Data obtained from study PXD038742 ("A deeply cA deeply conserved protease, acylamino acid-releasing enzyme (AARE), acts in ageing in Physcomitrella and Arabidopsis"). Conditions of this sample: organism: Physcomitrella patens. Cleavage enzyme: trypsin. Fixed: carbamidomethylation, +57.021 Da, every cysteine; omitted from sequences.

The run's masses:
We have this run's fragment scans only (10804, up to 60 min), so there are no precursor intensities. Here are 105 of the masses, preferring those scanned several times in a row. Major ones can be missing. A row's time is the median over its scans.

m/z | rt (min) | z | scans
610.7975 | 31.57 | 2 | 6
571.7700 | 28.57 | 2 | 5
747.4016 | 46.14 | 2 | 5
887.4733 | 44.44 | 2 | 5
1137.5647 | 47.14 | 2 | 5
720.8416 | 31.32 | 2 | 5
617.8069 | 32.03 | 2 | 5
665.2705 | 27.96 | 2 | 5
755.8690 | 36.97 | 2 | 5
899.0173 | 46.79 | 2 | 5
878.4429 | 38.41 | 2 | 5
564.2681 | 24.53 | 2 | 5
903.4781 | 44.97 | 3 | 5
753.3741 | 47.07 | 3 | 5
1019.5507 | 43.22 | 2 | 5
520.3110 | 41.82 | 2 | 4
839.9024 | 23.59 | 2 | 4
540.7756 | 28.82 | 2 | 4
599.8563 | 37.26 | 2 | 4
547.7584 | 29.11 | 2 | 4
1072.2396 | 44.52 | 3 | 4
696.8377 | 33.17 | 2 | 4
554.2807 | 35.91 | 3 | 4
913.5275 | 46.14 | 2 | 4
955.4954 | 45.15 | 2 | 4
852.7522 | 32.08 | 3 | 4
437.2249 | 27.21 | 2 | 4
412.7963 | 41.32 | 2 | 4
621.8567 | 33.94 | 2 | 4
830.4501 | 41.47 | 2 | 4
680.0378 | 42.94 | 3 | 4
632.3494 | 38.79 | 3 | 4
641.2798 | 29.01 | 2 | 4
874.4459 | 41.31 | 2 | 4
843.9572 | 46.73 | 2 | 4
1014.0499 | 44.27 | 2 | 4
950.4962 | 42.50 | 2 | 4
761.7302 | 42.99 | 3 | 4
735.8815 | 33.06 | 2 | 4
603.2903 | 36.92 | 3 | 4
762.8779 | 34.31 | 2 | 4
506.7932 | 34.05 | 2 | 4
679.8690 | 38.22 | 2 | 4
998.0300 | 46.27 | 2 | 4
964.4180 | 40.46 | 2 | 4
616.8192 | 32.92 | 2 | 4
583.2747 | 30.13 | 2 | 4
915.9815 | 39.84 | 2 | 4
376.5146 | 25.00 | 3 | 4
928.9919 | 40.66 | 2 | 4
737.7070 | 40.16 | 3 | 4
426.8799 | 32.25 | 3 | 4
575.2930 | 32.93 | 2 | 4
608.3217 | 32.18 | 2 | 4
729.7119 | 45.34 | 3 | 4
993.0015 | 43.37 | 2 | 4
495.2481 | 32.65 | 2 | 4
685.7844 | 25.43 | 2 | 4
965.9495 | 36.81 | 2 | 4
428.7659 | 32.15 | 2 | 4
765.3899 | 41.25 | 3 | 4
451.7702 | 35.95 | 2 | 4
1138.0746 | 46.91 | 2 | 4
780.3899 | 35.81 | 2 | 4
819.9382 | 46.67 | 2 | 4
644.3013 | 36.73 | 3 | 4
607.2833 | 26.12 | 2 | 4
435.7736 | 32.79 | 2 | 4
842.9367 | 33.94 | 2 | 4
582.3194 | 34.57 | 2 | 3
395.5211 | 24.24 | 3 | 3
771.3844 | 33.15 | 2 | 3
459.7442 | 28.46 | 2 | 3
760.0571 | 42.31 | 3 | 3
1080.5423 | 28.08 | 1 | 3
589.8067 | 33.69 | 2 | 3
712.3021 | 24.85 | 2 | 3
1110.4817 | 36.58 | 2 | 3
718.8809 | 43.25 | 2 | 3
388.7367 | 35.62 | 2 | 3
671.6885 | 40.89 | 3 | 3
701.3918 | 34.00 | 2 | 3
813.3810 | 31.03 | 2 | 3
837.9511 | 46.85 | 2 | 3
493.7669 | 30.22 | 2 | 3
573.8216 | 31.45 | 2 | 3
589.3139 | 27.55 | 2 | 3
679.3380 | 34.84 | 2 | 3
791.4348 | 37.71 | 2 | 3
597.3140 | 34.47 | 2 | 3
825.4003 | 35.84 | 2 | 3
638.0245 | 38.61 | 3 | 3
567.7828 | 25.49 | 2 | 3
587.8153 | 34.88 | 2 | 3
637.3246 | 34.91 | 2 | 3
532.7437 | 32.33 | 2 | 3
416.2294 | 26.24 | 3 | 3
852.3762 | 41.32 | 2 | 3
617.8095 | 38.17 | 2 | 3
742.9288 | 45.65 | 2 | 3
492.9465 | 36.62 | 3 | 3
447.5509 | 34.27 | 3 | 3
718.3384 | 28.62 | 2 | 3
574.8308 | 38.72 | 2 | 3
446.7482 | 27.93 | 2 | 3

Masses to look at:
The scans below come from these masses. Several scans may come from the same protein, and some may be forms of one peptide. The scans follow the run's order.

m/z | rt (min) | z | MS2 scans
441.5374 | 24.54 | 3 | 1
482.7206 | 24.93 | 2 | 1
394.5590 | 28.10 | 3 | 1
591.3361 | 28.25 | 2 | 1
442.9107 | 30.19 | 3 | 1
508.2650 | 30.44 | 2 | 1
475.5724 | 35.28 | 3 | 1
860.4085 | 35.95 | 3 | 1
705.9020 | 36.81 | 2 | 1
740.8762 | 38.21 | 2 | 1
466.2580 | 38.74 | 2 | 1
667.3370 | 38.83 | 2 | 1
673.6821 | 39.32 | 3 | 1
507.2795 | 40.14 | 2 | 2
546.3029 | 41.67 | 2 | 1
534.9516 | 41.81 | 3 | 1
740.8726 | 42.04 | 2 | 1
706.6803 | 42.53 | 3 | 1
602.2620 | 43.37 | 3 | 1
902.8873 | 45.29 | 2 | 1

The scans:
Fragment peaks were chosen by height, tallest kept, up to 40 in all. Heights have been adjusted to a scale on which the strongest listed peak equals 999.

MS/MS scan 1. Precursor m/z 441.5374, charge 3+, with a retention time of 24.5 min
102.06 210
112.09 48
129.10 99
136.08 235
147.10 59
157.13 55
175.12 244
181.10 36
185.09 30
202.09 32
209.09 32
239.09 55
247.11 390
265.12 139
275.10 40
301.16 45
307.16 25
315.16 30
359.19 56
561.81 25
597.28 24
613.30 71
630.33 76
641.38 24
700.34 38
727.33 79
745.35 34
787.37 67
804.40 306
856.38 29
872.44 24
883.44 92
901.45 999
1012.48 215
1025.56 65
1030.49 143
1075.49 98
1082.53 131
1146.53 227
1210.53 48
Best match: EYEPSSPRSDR - 99%
Source protein: RRM domain-containing protein (LOC112285874, A0A2K1K7L6, Physcomitrium patens)
Ions assigned:
102.06 210 a1+
112.09 48 R-NH3 immonium
129.10 99 ?
136.08 235 Y immonium
147.10 59 ?
157.13 55 ?
175.12 244 y1+
181.10 36 ?
185.09 30 internal-PS
202.09 32 ?
209.09 32 ?
239.09 55 ?
247.11 390 ?
265.12 139 a2+
275.10 40 b2-H2O+
301.16 45 y8+++
307.16 25 y5-NH3++
315.16 30 ?
359.19 56 y6++
561.81 25 ?
597.28 24 y10++
613.30 71 y5-NH3+
630.33 76 y5+
641.38 24 ?
700.34 38 y6-NH3+
727.33 79 ?
745.35 34 ?
787.37 67 y7-NH3+
804.40 306 y7+
856.38 29 ?
872.44 24 ?
883.44 92 y8-H2O+
901.45 999 y8+
1012.48 215 y9-H2O+
1025.56 65 ?
1030.49 143 y9+
1075.49 98 ?
1082.53 131 ?
1146.53 227 ?
1210.53 48 ?

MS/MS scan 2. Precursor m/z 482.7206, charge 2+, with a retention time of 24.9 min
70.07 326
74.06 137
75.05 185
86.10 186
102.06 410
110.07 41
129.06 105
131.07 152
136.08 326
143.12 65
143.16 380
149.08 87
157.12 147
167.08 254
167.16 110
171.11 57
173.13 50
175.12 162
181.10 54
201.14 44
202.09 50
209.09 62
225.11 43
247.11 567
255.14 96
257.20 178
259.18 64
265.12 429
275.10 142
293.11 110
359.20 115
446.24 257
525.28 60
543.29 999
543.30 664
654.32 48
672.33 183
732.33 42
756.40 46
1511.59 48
Against scan 1, this peptide measures about 358.16 Da lighter. Shared peaks include that scan's y1+. Shifted by that mass: that scan's y7+ to 446.24 (y4+ here), y8+ to 543.29 (y5+ here), y9+ to 672.33 (y6+ here).
Best match: EYEPSSPR - 99%
Source protein: RRM domain-containing protein (LOC112285874, A0A2K1K7L6, Physcomitrium patens)
Ions assigned:
70.07 326 P immonium
74.06 137 ?
75.05 185 ?
86.10 186 ?
102.06 410 a1+
110.07 41 ?
129.06 105 ?
131.07 152 ?
136.08 326 Y immonium
143.12 65 ?
143.16 380 ?
149.08 87 ?
157.12 147 ?
167.08 254 ?
167.16 110 ?
171.11 57 ?
173.13 50 ?
175.12 162 y1+
181.10 54 ?
201.14 44 ?
202.09 50 ?
209.09 62 ?
225.11 43 ?
247.11 567 ?
255.14 96 y2-NH3+
257.20 178 ?
259.18 64 ?
265.12 429 a2+
275.10 142 b2-H2O+
293.11 110 b2+
359.20 115 y3+
446.24 257 y4+
525.28 60 y5-H2O+
543.29 999 y5+
543.30 664 ?
654.32 48 y6-H2O+
672.33 183 y6+
732.33 42 ?
756.40 46 ?
1511.59 48 ?

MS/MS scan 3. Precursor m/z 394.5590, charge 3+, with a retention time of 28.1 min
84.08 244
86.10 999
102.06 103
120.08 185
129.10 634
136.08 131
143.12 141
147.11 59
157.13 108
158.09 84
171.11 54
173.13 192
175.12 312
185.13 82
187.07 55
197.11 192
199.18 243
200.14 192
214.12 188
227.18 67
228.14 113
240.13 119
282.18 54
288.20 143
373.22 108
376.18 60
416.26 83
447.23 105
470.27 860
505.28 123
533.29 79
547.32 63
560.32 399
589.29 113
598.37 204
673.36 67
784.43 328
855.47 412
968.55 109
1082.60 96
Best match: VNLAGEKPPTR - 99%
Source protein: RRM domain-containing protein (LOC112285874, A0A2K1K7L6, Physcomitrium patens)
Ions assigned:
84.08 244 K-NH3 immonium
86.10 999 L/I immonium
102.06 103 E immonium
120.08 185 ?
129.10 634 ?
136.08 131 ?
143.12 141 ?
147.11 59 ?
157.13 108 internal-LA-CO
158.09 84 y1-NH3+
171.11 54 ?
173.13 192 ?
175.12 312 y1+
185.13 82 internal-LA
187.07 55 internal-GE
197.11 192 ?
199.18 243 ?
200.14 192 internal-NL-CO
214.12 188 b2+
227.18 67 ?
228.14 113 internal-NL
240.13 119 ?
282.18 54 ?
288.20 143 ?
373.22 108 y3+
376.18 60 ?
416.26 83 ?
447.23 105 ?
470.27 860 y4+
505.28 123 ?
533.29 79 y10-NH3++
547.32 63 ?
560.32 399 ?
589.29 113 ?
598.37 204 y5+
673.36 67 ?
784.43 328 y7+
855.47 412 y8+
968.55 109 y9+
1082.60 96 y10+

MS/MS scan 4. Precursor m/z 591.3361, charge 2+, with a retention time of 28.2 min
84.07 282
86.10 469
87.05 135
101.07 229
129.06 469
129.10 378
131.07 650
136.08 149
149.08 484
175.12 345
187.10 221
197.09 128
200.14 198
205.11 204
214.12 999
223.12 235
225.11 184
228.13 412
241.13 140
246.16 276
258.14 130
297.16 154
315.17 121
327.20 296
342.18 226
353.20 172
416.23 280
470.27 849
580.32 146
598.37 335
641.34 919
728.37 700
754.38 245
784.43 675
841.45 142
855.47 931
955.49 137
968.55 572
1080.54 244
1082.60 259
The same neutral mass as scan 3, at another charge and at about the same time. Shared peaks include scan 3's b2+, y1+, y4+, y5+, y7+, y8+, y9+ and y10+.
Best match: VNLAGEKPPTR - 99%
Source protein: RRM domain-containing protein (LOC112285874, A0A2K1K7L6, Physcomitrium patens)
Ions assigned:
84.07 282 ?
86.10 469 L/I immonium
87.05 135 ?
101.07 229 ?
129.06 469 ?
129.10 378 ?
131.07 650 ?
136.08 149 ?
149.08 484 ?
175.12 345 y1+
187.10 221 ?
197.09 128 b2-NH3+
200.14 198 internal-NL-CO
205.11 204 ?
214.12 999 b2+
223.12 235 ?
225.11 184 ?
228.13 412 internal-NL
241.13 140 ?
246.16 276 ?
258.14 130 internal-EK
297.16 154 internal-GEK-H2O
315.17 121 internal-GEK
327.20 296 b3+
342.18 226 ?
353.20 172 ?
416.23 280 ?
470.27 849 y4+
580.32 146 ?
598.37 335 y5+
641.34 919 ?
728.37 700 ?
754.38 245 ?
784.43 675 y7+
841.45 142 ?
855.47 931 y8+
955.49 137 ?
968.55 572 y9+
1080.54 244 ?
1082.60 259 y10+

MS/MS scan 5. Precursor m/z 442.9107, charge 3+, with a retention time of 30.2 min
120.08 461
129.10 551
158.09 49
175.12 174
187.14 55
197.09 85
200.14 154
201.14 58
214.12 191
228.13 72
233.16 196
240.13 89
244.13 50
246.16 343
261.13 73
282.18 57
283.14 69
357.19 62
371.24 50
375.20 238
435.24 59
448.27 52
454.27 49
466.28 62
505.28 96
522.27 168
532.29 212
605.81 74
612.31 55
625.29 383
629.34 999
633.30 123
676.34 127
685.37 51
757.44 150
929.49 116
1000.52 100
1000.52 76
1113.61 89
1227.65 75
Best match: VNLAGDKPPPRY - 99%
Source protein: RRM domain-containing protein (LOC112285874, A0A2K1K7L6, Physcomitrium patens)
Ions assigned:
120.08 461 ?
129.10 551 ?
158.09 49 ?
175.12 174 ?
187.14 55 ?
197.09 85 b2-NH3+
200.14 154 ?
201.14 58 ?
214.12 191 b2+
228.13 72 ?
233.16 196 ?
240.13 89 ?
244.13 50 ?
246.16 343 ?
261.13 73 ?
282.18 57 ?
283.14 69 ?
357.19 62 ?
371.24 50 ?
375.20 238 ?
435.24 59 y3+
448.27 52 internal-PPPR
454.27 49 ?
466.28 62 ?
505.28 96 ?
522.27 168 ?
532.29 212 y4+
605.81 74 y11-NH3++
612.31 55 y5-NH3+
625.29 383 ?
629.34 999 y5+
633.30 123 ?
676.34 127 ?
685.37 51 ?
757.44 150 y6+
929.49 116 y8+
1000.52 100 y9+
1000.52 76 ?
1113.61 89 y10+
1227.65 75 y11+

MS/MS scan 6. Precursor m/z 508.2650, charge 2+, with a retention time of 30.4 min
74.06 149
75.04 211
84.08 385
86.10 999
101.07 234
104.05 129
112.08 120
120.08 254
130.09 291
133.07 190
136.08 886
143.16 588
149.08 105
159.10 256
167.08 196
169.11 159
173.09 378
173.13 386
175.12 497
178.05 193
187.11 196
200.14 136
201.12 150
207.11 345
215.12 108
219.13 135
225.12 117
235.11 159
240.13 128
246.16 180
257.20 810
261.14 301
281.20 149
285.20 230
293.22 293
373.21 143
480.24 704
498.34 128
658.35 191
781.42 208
Best match: YATSTFVAR - 90%
Source protein: Uncharacterized protein (LOC112279938, A0A2K1KUL8, Physcomitrium patens)
Ions assigned:
74.06 149 T immonium
75.04 211 ?
84.08 385 ?
86.10 999 ?
101.07 234 ?
104.05 129 ?
112.08 120 ?
120.08 254 F immonium
130.09 291 ?
133.07 190 ?
136.08 886 Y immonium
143.16 588 ?
149.08 105 ?
159.10 256 ?
167.08 196 ?
169.11 159 ?
173.09 378 ?
173.13 386 ?
175.12 497 y1+
178.05 193 ?
187.11 196 ?
200.14 136 ?
201.12 150 ?
207.11 345 a2+
215.12 108 ?
219.13 135 ?
225.12 117 ?
235.11 159 b2+
240.13 128 ?
246.16 180 y2+
257.20 810 ?
261.14 301 ?
281.20 149 ?
285.20 230 ?
293.22 293 ?
373.21 143 ?
480.24 704 ?
498.34 128 ?
658.35 191 ?
781.42 208 y7+

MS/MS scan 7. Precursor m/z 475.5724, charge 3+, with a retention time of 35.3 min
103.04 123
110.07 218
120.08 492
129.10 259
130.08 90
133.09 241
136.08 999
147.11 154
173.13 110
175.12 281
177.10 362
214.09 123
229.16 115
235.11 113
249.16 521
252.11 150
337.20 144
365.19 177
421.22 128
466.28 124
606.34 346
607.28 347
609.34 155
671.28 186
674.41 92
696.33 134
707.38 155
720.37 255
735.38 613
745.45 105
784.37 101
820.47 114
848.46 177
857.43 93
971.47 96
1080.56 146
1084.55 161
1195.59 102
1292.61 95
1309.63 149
Best match: YILGGHIADYM[Oxidation]R - 90%
Source protein: Large ribosomal subunit protein uL18 C-terminal eukaryotes domain-containing protein (LOC112285151, A0A7I4E7L1, Physcomitrium patens)
Ions assigned:
103.04 123 ?
110.07 218 H immonium
120.08 492 ?
129.10 259 ?
130.08 90 ?
133.09 241 ?
136.08 999 Y immonium
147.11 154 ?
173.13 110 ?
175.12 281 y1+
177.10 362 ?
214.09 123 ?
229.16 115 ?
235.11 113 ?
249.16 521 a2+
252.11 150 internal-GGH
337.20 144 ?
365.19 177 internal-LGGH
421.22 128 y11+++
466.28 124 ?
606.34 346 ?
607.28 347 y5-CH4SO+
609.34 155 ?
671.28 186 y5+
674.41 92 ?
696.33 134 ?
707.38 155 ?
720.37 255 y6-CH4SO+
735.38 613 ?
745.45 105 ?
784.37 101 y6+
820.47 114 ?
848.46 177 ?
857.43 93 y7-CH4SO+
971.47 96 y9-CH4SO+
1080.56 146 ?
1084.55 161 y10-CH4SO+
1195.59 102 ?
1292.61 95 ?
1309.63 149 ?

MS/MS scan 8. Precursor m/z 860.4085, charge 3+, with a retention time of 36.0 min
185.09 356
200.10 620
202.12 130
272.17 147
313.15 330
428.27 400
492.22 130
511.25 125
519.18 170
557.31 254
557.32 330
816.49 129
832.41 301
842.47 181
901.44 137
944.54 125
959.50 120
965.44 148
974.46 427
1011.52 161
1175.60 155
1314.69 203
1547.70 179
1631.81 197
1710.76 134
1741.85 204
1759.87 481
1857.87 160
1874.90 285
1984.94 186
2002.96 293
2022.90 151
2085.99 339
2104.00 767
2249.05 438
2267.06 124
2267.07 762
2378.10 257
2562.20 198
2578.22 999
Best match: [Acetyl]-AAQYTQDQSTEFRPELDEPRR - 99%
Source protein: Dehydrin (LOC112282923, A9U2L3, Physcomitrium patens)
Ions assigned:
185.09 356 b2+
200.10 620 internal-AQ
202.12 130 ?
272.17 147 ?
313.15 330 b3+
428.27 400 y3+
492.22 130 ?
511.25 125 ?
519.18 170 ?
557.31 254 ?
557.32 330 y4+
816.49 129 ?
832.41 301 ?
842.47 181 ?
901.44 137 ?
944.54 125 ?
959.50 120 ?
965.44 148 ?
974.46 427 ?
1011.52 161 y8+
1175.60 155 ?
1314.69 203 y10+
1547.70 179 ?
1631.81 197 y13+
1710.76 134 ?
1741.85 204 ?
1759.87 481 y14+
1857.87 160 y15-NH3+
1874.90 285 y15+
1984.94 186 y16-H2O+
2002.96 293 y16+
2022.90 151 b17+
2085.99 339 y17-H2O+
2104.00 767 y17+
2249.05 438 y18-H2O+
2267.06 124 ?
2267.07 762 y18+
2378.10 257 y19-NH3+
2562.20 198 ?
2578.22 999 ?

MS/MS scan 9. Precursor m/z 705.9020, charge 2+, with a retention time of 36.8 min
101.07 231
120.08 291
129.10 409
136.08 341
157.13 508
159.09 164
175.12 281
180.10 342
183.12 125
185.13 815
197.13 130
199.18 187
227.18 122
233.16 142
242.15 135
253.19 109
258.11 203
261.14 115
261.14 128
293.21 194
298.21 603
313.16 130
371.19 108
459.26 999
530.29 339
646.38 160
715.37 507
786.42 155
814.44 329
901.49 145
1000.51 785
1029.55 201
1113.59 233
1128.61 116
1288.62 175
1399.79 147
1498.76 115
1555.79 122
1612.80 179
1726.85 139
Best match: AILLGEVGQAPSQK - 99%
Source protein: Single-stranded DNA-binding protein, mitochondrial (LOC112282139, A0A2K1KIY7, Physcomitrium patens)
Ions assigned:
101.07 231 Q immonium
120.08 291 ?
129.10 409 y1-H2O+
136.08 341 ?
157.13 508 a2+
159.09 164 ?
175.12 281 ?
180.10 342 ?
183.12 125 ?
185.13 815 b2+
197.13 130 ?
199.18 187 internal-IL-CO
227.18 122 internal-IL
233.16 142 ?
242.15 135 ?
253.19 109 ?
258.11 203 ?
261.14 115 ?
261.14 128 ?
293.21 194 ?
298.21 603 b3+
313.16 130 ?
371.19 108 ?
459.26 999 y4+
530.29 339 y5+
646.38 160 ?
715.37 507 y7+
786.42 155 ?
814.44 329 y8+
901.49 145 ?
1000.51 785 y10+
1029.55 201 ?
1113.59 233 y11+
1128.61 116 ?
1288.62 175 ?
1399.79 147 ?
1498.76 115 ?
1555.79 122 ?
1612.80 179 ?
1726.85 139 ?

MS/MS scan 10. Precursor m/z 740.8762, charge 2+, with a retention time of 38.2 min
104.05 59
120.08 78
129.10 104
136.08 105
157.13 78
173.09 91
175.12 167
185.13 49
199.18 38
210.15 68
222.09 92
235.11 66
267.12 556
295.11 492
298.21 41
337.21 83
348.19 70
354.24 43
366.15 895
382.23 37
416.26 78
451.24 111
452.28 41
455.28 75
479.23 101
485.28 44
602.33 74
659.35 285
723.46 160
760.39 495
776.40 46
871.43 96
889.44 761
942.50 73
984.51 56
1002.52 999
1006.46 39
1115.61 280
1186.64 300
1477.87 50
Best match: MYAIIETGGEQLR - 99%
Source protein: Large ribosomal subunit protein bL21c (rpl21, Q6YXQ5, Physcomitrium patens)
Ions assigned:
104.05 59 M immonium
120.08 78 ?
129.10 104 ?
136.08 105 Y immonium
157.13 78 internal-AI-CO
173.09 91 ?
175.12 167 y1+
185.13 49 internal-AI
199.18 38 ?
210.15 68 ?
222.09 92 ?
235.11 66 internal-YA
267.12 556 a2+
295.11 492 b2+
298.21 41 internal-AII
337.21 83 ?
348.19 70 internal-YAI
354.24 43 ?
366.15 895 b3+
382.23 37 ?
416.26 78 y3+
451.24 111 a4+
452.28 41 ?
455.28 75 ?
479.23 101 b4+
485.28 44 ?
602.33 74 y5+
659.35 285 y6+
723.46 160 ?
760.39 495 y7+
776.40 46 ?
871.43 96 y8-H2O+
889.44 761 y8+
942.50 73 ?
984.51 56 y9-H2O+
1002.52 999 y9+
1006.46 39 ?
1115.61 280 y10+
1186.64 300 y11+
1477.87 50 ?

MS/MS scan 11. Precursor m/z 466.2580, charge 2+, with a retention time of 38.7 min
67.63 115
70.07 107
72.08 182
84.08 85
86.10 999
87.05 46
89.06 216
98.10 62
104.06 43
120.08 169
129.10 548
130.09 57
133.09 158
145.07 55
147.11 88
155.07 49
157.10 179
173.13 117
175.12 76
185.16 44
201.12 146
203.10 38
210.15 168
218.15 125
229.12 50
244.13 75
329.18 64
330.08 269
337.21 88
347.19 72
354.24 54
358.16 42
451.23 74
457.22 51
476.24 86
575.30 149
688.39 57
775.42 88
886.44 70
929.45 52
Best match: unidentified

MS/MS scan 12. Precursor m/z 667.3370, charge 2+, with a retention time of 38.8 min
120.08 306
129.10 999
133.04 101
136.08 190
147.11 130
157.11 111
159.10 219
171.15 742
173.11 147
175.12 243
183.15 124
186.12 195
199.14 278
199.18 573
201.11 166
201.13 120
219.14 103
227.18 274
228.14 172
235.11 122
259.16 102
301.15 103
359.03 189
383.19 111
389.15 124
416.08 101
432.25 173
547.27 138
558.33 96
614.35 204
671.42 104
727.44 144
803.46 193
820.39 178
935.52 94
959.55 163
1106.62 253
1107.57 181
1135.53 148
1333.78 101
Best match: VVDSICLDGKDL - 90%
Source protein: Large ribosomal subunit protein bL21c (rpl21, Q6YXQ5, Physcomitrium patens)
Ions assigned:
120.08 306 ?
129.10 999 ?
133.04 101 C(cam) immonium
136.08 190 ?
147.11 130 ?
157.11 111 ?
159.10 219 ?
171.15 742 a2+
173.11 147 ?
175.12 243 ?
183.15 124 ?
186.12 195 ?
199.14 278 b2+
199.18 573 ?
201.11 166 ?
201.13 120 ?
219.14 103 ?
227.18 274 ?
228.14 172 ?
235.11 122 ?
259.16 102 ?
301.15 103 internal-DGK
359.03 189 ?
383.19 111 b4-H2O+
389.15 124 internal-CLD
416.08 101 ?
432.25 173 y4+
547.27 138 y5+
558.33 96 ?
614.35 204 ?
671.42 104 ?
727.44 144 ?
803.46 193 ?
820.39 178 y7+
935.52 94 ?
959.55 163 ?
1106.62 253 ?
1107.57 181 ?
1135.53 148 y10+
1333.78 101 ?

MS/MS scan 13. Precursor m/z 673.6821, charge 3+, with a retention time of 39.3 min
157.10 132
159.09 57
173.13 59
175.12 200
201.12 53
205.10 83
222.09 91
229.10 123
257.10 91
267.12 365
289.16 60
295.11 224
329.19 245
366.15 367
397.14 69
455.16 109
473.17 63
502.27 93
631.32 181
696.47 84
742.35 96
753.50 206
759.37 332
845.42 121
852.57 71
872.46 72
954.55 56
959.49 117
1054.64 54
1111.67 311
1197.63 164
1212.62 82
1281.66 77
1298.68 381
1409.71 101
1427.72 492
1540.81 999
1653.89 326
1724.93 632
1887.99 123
Compared with scan 10, the neutral mass is about 538.29 Da heavier. Shared peaks include scan 10's b2+, b3+ and y1+. Shifted by that mass: that scan's y3+ to 954.55 (y8+ here), y6+ to 1197.63 (y11+ here), y7+ to 1298.68 (y12+ here), y8+ to 1427.72 (y13+ here), y9+ to 1540.81 (y14+ here).
Best match: MYAIIETGGEQLRVEPGR - 99%
Source protein: Large ribosomal subunit protein bL21c (rpl21, Q6YXQ5, Physcomitrium patens)
Ions assigned:
157.10 132 ?
159.09 57 ?
173.13 59 ?
175.12 200 y1+
201.12 53 ?
205.10 83 ?
222.09 91 ?
229.10 123 ?
257.10 91 ?
267.12 365 a2+
289.16 60 ?
295.11 224 b2+
329.19 245 y3+
366.15 367 b3+
397.14 69 ?
455.16 109 ?
473.17 63 ?
502.27 93 ?
631.32 181 ?
696.47 84 ?
742.35 96 ?
753.50 206 ?
759.37 332 ?
845.42 121 ?
852.57 71 ?
872.46 72 ?
954.55 56 y8+
959.49 117 ?
1054.64 54 ?
1111.67 311 ?
1197.63 164 y11+
1212.62 82 ?
1281.66 77 y12-NH3+
1298.68 381 y12+
1409.71 101 y13-H2O+
1427.72 492 y13+
1540.81 999 y14+
1653.89 326 y15+
1724.93 632 y16+
1887.99 123 y17+

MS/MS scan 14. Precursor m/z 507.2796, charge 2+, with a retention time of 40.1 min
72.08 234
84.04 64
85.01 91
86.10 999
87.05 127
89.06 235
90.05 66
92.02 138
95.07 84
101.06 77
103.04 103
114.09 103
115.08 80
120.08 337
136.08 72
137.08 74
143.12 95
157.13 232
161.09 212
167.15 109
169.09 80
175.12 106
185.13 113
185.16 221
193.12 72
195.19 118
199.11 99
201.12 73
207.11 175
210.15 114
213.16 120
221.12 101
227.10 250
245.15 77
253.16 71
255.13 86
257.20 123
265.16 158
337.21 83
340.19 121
Best match: ALSLEPEIAA - 90%
Source protein: Small ribosomal subunit protein uS17c (LOC112288797, A0A2K1JUQ4, Physcomitrium patens)
Ions assigned:
72.08 234 ?
84.04 64 E-H2O immonium
85.01 91 ?
86.10 999 L/I immonium
87.05 127 ?
89.06 235 ?
90.05 66 y1+
92.02 138 ?
95.07 84 ?
101.06 77 ?
103.04 103 ?
114.09 103 ?
115.08 80 ?
120.08 337 ?
136.08 72 ?
137.08 74 ?
143.12 95 ?
157.13 232 a2+
161.09 212 y2+
167.15 109 ?
169.09 80 ?
175.12 106 ?
185.13 113 b2+
185.16 221 ?
193.12 72 ?
195.19 118 ?
199.11 99 ?
201.12 73 ?
207.11 175 ?
210.15 114 ?
213.16 120 ?
221.12 101 ?
227.10 250 ?
245.15 77 ?
253.16 71 ?
255.13 86 ?
257.20 123 ?
265.16 158 ?
337.21 83 ?
340.19 121 internal-LEP

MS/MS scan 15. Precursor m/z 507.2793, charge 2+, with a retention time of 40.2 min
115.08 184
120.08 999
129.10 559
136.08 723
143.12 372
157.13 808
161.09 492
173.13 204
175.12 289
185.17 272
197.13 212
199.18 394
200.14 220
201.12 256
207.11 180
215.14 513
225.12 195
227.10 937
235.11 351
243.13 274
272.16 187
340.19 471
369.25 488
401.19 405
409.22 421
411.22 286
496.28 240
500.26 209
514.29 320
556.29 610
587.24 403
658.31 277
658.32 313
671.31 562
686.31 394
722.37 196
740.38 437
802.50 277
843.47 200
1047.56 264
Best match: ALSLEPEIAA - 90%
Source protein: Small ribosomal subunit protein uS17c (LOC112288797, A0A2K1JUQ4, Physcomitrium patens)
Ions assigned:
115.08 184 ?
120.08 999 ?
129.10 559 ?
136.08 723 ?
143.12 372 ?
157.13 808 a2+
161.09 492 y2+
173.13 204 ?
175.12 289 ?
185.17 272 ?
197.13 212 ?
199.18 394 ?
200.14 220 ?
201.12 256 ?
207.11 180 ?
215.14 513 ?
225.12 195 ?
227.10 937 ?
235.11 351 ?
243.13 274 ?
272.16 187 b3+
340.19 471 ?
369.25 488 ?
401.19 405 ?
409.22 421 ?
411.22 286 ?
496.28 240 b5-H2O+
500.26 209 y5+
514.29 320 b5+
556.29 610 ?
587.24 403 ?
658.31 277 ?
658.32 313 ?
671.31 562 ?
686.31 394 ?
722.37 196 b7-H2O+
740.38 437 b7+
802.50 277 ?
843.47 200 ?
1047.56 264 ?
Probable second peptide in the scan: ADERDVYDFFSR (3+, m/z 507.23): y1+ 175.12, y3+ 409.22, y4+ 556.29, b5+ 587.24, y5+ 671.31, b6+ 686.31

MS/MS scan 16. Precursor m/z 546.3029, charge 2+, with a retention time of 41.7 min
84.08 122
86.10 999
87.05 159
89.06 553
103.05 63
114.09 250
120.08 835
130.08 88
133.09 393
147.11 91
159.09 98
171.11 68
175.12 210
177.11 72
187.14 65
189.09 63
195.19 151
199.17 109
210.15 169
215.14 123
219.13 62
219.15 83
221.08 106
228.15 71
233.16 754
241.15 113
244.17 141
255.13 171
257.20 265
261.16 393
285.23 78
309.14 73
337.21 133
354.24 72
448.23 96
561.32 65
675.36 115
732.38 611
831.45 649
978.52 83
Best match: LFVGNLSWR - 99%
Source protein: RRM domain-containing protein (LOC112285874, A0A2K1K7L6, Physcomitrium patens)
Ions assigned:
84.08 122 ?
86.10 999 L/I immonium
87.05 159 ?
89.06 553 ?
103.05 63 ?
114.09 250 ?
120.08 835 F immonium
130.08 88 ?
133.09 393 ?
147.11 91 ?
159.09 98 W immonium
171.11 68 ?
175.12 210 y1+
177.11 72 ?
187.14 65 ?
189.09 63 ?
195.19 151 ?
199.17 109 ?
210.15 169 ?
215.14 123 ?
219.13 62 ?
219.15 83 ?
221.08 106 ?
228.15 71 ?
233.16 754 a2+
241.15 113 ?
244.17 141 ?
255.13 171 ?
257.20 265 ?
261.16 393 b2+
285.23 78 ?
309.14 73 ?
337.21 133 ?
354.24 72 ?
448.23 96 y3+
561.32 65 y4+
675.36 115 y5+
732.38 611 y6+
831.45 649 y7+
978.52 83 y8+

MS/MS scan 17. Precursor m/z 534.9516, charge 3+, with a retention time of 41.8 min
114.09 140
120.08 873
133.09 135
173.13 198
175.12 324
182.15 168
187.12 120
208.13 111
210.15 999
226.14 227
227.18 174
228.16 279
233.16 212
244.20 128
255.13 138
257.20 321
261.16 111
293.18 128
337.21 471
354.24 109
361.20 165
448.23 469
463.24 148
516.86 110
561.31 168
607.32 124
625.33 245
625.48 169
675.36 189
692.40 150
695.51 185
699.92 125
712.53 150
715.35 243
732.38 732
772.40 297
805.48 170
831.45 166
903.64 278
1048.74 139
Against scan 16, this peptide measures about 511.24 Da heavier. The peaks in common include scan 16's y1+, y3+, y4+, y5+, y6+ and y7+. Moved by the same mass: scan 16's b2+ to 772.40 (b7+ here).
Best match: DGPNKLFVGNLSWR - 99%
Source protein: RRM domain-containing protein (LOC112285874, A0A2K1K7L6, Physcomitrium patens)
Ions assigned:
114.09 140 ?
120.08 873 F immonium
133.09 135 ?
173.13 198 ?
175.12 324 y1+
182.15 168 ?
187.12 120 ?
208.13 111 ?
210.15 999 ?
226.14 227 ?
227.18 174 ?
228.16 279 ?
233.16 212 internal-LF-CO
244.20 128 ?
255.13 138 ?
257.20 321 ?
261.16 111 internal-LF
293.18 128 ?
337.21 471 ?
354.24 109 ?
361.20 165 y2+
448.23 469 y3+
463.24 148 ?
516.86 110 ?
561.31 168 y4+
607.32 124 b6-H2O+
625.33 245 b6+
625.48 169 ?
675.36 189 y5+
692.40 150 ?
695.51 185 ?
699.92 125 ?
712.53 150 ?
715.35 243 y6-NH3+
732.38 732 y6+
772.40 297 b7+
805.48 170 ?
831.45 166 y7+
903.64 278 ?
1048.74 139 ?

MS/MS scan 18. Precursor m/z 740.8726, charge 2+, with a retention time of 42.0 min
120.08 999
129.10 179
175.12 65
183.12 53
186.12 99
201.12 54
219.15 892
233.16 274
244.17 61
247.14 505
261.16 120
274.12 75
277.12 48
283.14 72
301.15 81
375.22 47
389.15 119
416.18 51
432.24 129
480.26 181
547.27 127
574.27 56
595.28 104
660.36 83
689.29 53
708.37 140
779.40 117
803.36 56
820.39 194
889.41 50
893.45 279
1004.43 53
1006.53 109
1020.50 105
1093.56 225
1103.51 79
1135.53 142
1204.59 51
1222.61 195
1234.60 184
Compared with scan 12, this peptide measures about 147.07 Da heavier. Shared peaks include scan 12's y4+, y5+, y7+ and y10+.
Best match: FVVDSICLDGKDL - 99%
Source protein: Large ribosomal subunit protein bL21c (rpl21, Q6YXQ5, Physcomitrium patens)
Ions assigned:
120.08 999 F immonium
129.10 179 ?
175.12 65 ?
183.12 53 ?
186.12 99 internal-GK
201.12 54 internal-SI
219.15 892 a2+
233.16 274 ?
244.17 61 ?
247.14 505 b2+
261.16 120 ?
274.12 75 internal-IC
277.12 48 ?
283.14 72 ?
301.15 81 internal-DGK
375.22 47 y3+
389.15 119 internal-CLD
416.18 51 internal-DGKD
432.24 129 y4+
480.26 181 ?
547.27 127 y5+
574.27 56 ?
595.28 104 ?
660.36 83 y6+
689.29 53 ?
708.37 140 ?
779.40 117 ?
803.36 56 ?
820.39 194 y7+
889.41 50 ?
893.45 279 ?
1004.43 53 ?
1006.53 109 ?
1020.50 105 y9+
1093.56 225 ?
1103.51 79 ?
1135.53 142 y10+
1204.59 51 ?
1222.61 195 ?
1234.60 184 ?

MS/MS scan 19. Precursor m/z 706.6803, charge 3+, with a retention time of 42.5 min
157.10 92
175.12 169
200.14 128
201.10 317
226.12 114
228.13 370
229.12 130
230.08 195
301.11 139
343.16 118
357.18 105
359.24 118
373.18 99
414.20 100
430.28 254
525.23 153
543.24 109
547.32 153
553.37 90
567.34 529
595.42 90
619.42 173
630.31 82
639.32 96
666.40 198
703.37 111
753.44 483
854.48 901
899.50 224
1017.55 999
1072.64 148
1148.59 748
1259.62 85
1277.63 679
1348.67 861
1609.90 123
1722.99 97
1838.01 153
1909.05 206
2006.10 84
Best match: AGVEADNLAEMYTSVHAAIR - 99%
Source protein: Large ribosomal subunit protein uL18 C-terminal eukaryotes domain-containing protein (LOC112285151, A0A7I4E7L1, Physcomitrium patens)
Ions assigned:
157.10 92 internal-GV
175.12 169 y1+
200.14 128 a3+
201.10 317 ?
226.12 114 ?
228.13 370 b3+
229.12 130 internal-VE
230.08 195 internal-DN
301.11 139 internal-ADN
343.16 118 internal-DNL
357.18 105 b4+
359.24 118 y3+
373.18 99 ?
414.20 100 internal-ADNL
430.28 254 y4+
525.23 153 b6-H2O+
543.24 109 b6+
547.32 153 ?
553.37 90 ?
567.34 529 y5+
595.42 90 ?
619.42 173 ?
630.31 82 y11-H2O++
639.32 96 y11++
666.40 198 y6+
703.37 111 ?
753.44 483 y7+
854.48 901 y8+
899.50 224 ?
1017.55 999 y9+
1072.64 148 ?
1148.59 748 y10+
1259.62 85 y11-H2O+
1277.63 679 y11+
1348.67 861 y12+
1609.90 123 ?
1722.99 97 ?
1838.01 153 ?
1909.05 206 ?
2006.10 84 ?

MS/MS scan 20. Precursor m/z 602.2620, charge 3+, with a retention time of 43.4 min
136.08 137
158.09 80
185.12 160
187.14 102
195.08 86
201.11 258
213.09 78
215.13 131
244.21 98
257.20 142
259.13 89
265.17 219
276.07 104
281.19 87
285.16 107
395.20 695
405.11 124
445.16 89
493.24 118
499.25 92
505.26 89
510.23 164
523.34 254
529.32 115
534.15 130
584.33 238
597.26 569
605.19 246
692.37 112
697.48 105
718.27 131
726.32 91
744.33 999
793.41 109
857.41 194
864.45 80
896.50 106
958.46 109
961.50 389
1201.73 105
Best match: CDEEALETLFSDYGR - 99%
Source protein: RRM domain-containing protein (LOC112285874, A0A2K1K7L6, Physcomitrium patens)
Ions assigned:
136.08 137 Y immonium
158.09 80 y1-NH3+
185.12 160 ?
187.14 102 ?
195.08 86 ?
201.11 258 ?
213.09 78 ?
215.13 131 ?
244.21 98 ?
257.20 142 ?
259.13 89 ?
265.17 219 ?
276.07 104 b2+
281.19 87 ?
285.16 107 ?
395.20 695 y3+
405.11 124 b3+
445.16 89 internal-DEEA
493.24 118 ?
499.25 92 ?
505.26 89 ?
510.23 164 y4+
523.34 254 ?
529.32 115 ?
534.15 130 b4+
584.33 238 ?
597.26 569 y5+
605.19 246 b5+
692.37 112 ?
697.48 105 ?
718.27 131 b6+
726.32 91 y6-H2O+
744.33 999 y6+
793.41 109 ?
857.41 194 y7+
864.45 80 ?
896.50 106 ?
958.46 109 y8+
961.50 389 ?
1201.73 105 ?

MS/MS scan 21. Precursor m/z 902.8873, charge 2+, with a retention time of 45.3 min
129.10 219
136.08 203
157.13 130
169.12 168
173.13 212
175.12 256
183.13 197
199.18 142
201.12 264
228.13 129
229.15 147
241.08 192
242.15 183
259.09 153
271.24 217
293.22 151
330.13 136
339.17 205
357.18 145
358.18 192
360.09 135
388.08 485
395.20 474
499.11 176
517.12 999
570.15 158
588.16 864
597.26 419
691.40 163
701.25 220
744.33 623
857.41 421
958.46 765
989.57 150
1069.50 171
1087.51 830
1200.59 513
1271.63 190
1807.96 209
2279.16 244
The same neutral mass as scan 20, in a different charge state, but 2 min later. The peaks in common include that scan's y3+, y5+, y6+, y7+ and y8+.
Best match: CDEEALETLFSDYGR - 99%
Source protein: RRM domain-containing protein (LOC112285874, A0A2K1K7L6, Physcomitrium patens)
Ions assigned:
129.10 219 ?
136.08 203 Y immonium
157.13 130 ?
169.12 168 ?
173.13 212 ?
175.12 256 y1+
183.13 197 ?
199.18 142 ?
201.12 264 ?
228.13 129 ?
229.15 147 ?
241.08 192 internal-EE-H2O
242.15 183 ?
259.09 153 internal-EE
271.24 217 ?
293.22 151 ?
330.13 136 internal-EEA
339.17 205 ?
357.18 145 ?
358.18 192 ?
360.09 135 ?
388.08 485 ?
395.20 474 y3+
499.11 176 ?
517.12 999 ?
570.15 158 ?
588.16 864 ?
597.26 419 y5+
691.40 163 ?
701.25 220 ?
744.33 623 y6+
857.41 421 y7+
958.46 765 y8+
989.57 150 ?
1069.50 171 y9-H2O+
1087.51 830 y9+
1200.59 513 y10+
1271.63 190 y11+
1807.96 209 ?
2279.16 244 ?

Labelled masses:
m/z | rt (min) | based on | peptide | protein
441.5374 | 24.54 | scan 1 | EYEPSSPRSDR | RRM domain-containing protein (A0A2K1K7L6)
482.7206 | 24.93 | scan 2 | EYEPSSPR | RRM domain-containing protein (A0A2K1K7L6)
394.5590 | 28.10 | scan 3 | VNLAGEKPPTR | RRM domain-containing protein (A0A2K1K7L6)
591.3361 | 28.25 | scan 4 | VNLAGEKPPTR | RRM domain-containing protein (A0A2K1K7L6)
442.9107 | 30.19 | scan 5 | VNLAGDKPPPRY | RRM domain-containing protein (A0A2K1K7L6)
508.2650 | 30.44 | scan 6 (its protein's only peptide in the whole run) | YATSTFVAR | Uncharacterized protein (A0A2K1KUL8) (rests on one peptide)
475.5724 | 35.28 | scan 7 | YILGGHIADYM[Oxidation]R | Large ribosomal subunit protein uL18 C-terminal eukaryotes domain-containing protein (A0A7I4E7L1)
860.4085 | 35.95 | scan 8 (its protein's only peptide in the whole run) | [Acetyl]-AAQYTQDQSTEFRPELDEPRR | Dehydrin (A9U2L3) (rests on one peptide)
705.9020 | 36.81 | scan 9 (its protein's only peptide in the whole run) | AILLGEVGQAPSQK | Single-stranded DNA-binding protein, mitochondrial (A0A2K1KIY7) (rests on one peptide)
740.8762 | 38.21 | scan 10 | MYAIIETGGEQLR | rpl21
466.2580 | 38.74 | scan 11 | unlabelled | -
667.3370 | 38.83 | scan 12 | VVDSICLDGKDL | rpl21
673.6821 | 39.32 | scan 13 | MYAIIETGGEQLRVEPGR | rpl21
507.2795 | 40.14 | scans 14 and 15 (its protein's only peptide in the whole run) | ALSLEPEIAA | Small ribosomal subunit protein uS17c (A0A2K1JUQ4) (rests on one peptide)
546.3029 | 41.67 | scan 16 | LFVGNLSWR | RRM domain-containing protein (A0A2K1K7L6)
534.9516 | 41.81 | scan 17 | DGPNKLFVGNLSWR | RRM domain-containing protein (A0A2K1K7L6)
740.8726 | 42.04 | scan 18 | FVVDSICLDGKDL | rpl21
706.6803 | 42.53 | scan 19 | AGVEADNLAEMYTSVHAAIR | Large ribosomal subunit protein uL18 C-terminal eukaryotes domain-containing protein (A0A7I4E7L1)
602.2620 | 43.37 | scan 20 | CDEEALETLFSDYGR | RRM domain-containing protein (A0A2K1K7L6)
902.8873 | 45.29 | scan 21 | CDEEALETLFSDYGR | RRM domain-containing protein (A0A2K1K7L6)

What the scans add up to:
- Scans 1, 2, 3, 4, 5, 16, 17, 20 and 21: 7 peptides of RRM domain-containing protein (LOC112285874, A0A2K1K7L6, Physcomitrium patens). These scans cover residues 300-321, 331-359 and 407-418 of its 418 residues.
- Scans 7 and 19: 2 peptides of Large ribosomal subunit protein uL18 C-terminal eukaryotes domain-containing protein (LOC112285151, A0A7I4E7L1, Physcomitrium patens). These scans cover residues 197-208 and 231-250 of its 296 residues.
- Scans 10, 12, 13 and 18: 4 peptides of Large ribosomal subunit protein bL21c (rpl21, Q6YXQ5, Physcomitrium patens). These scans cover residues 1-18 and 102-114 of its 114 residues.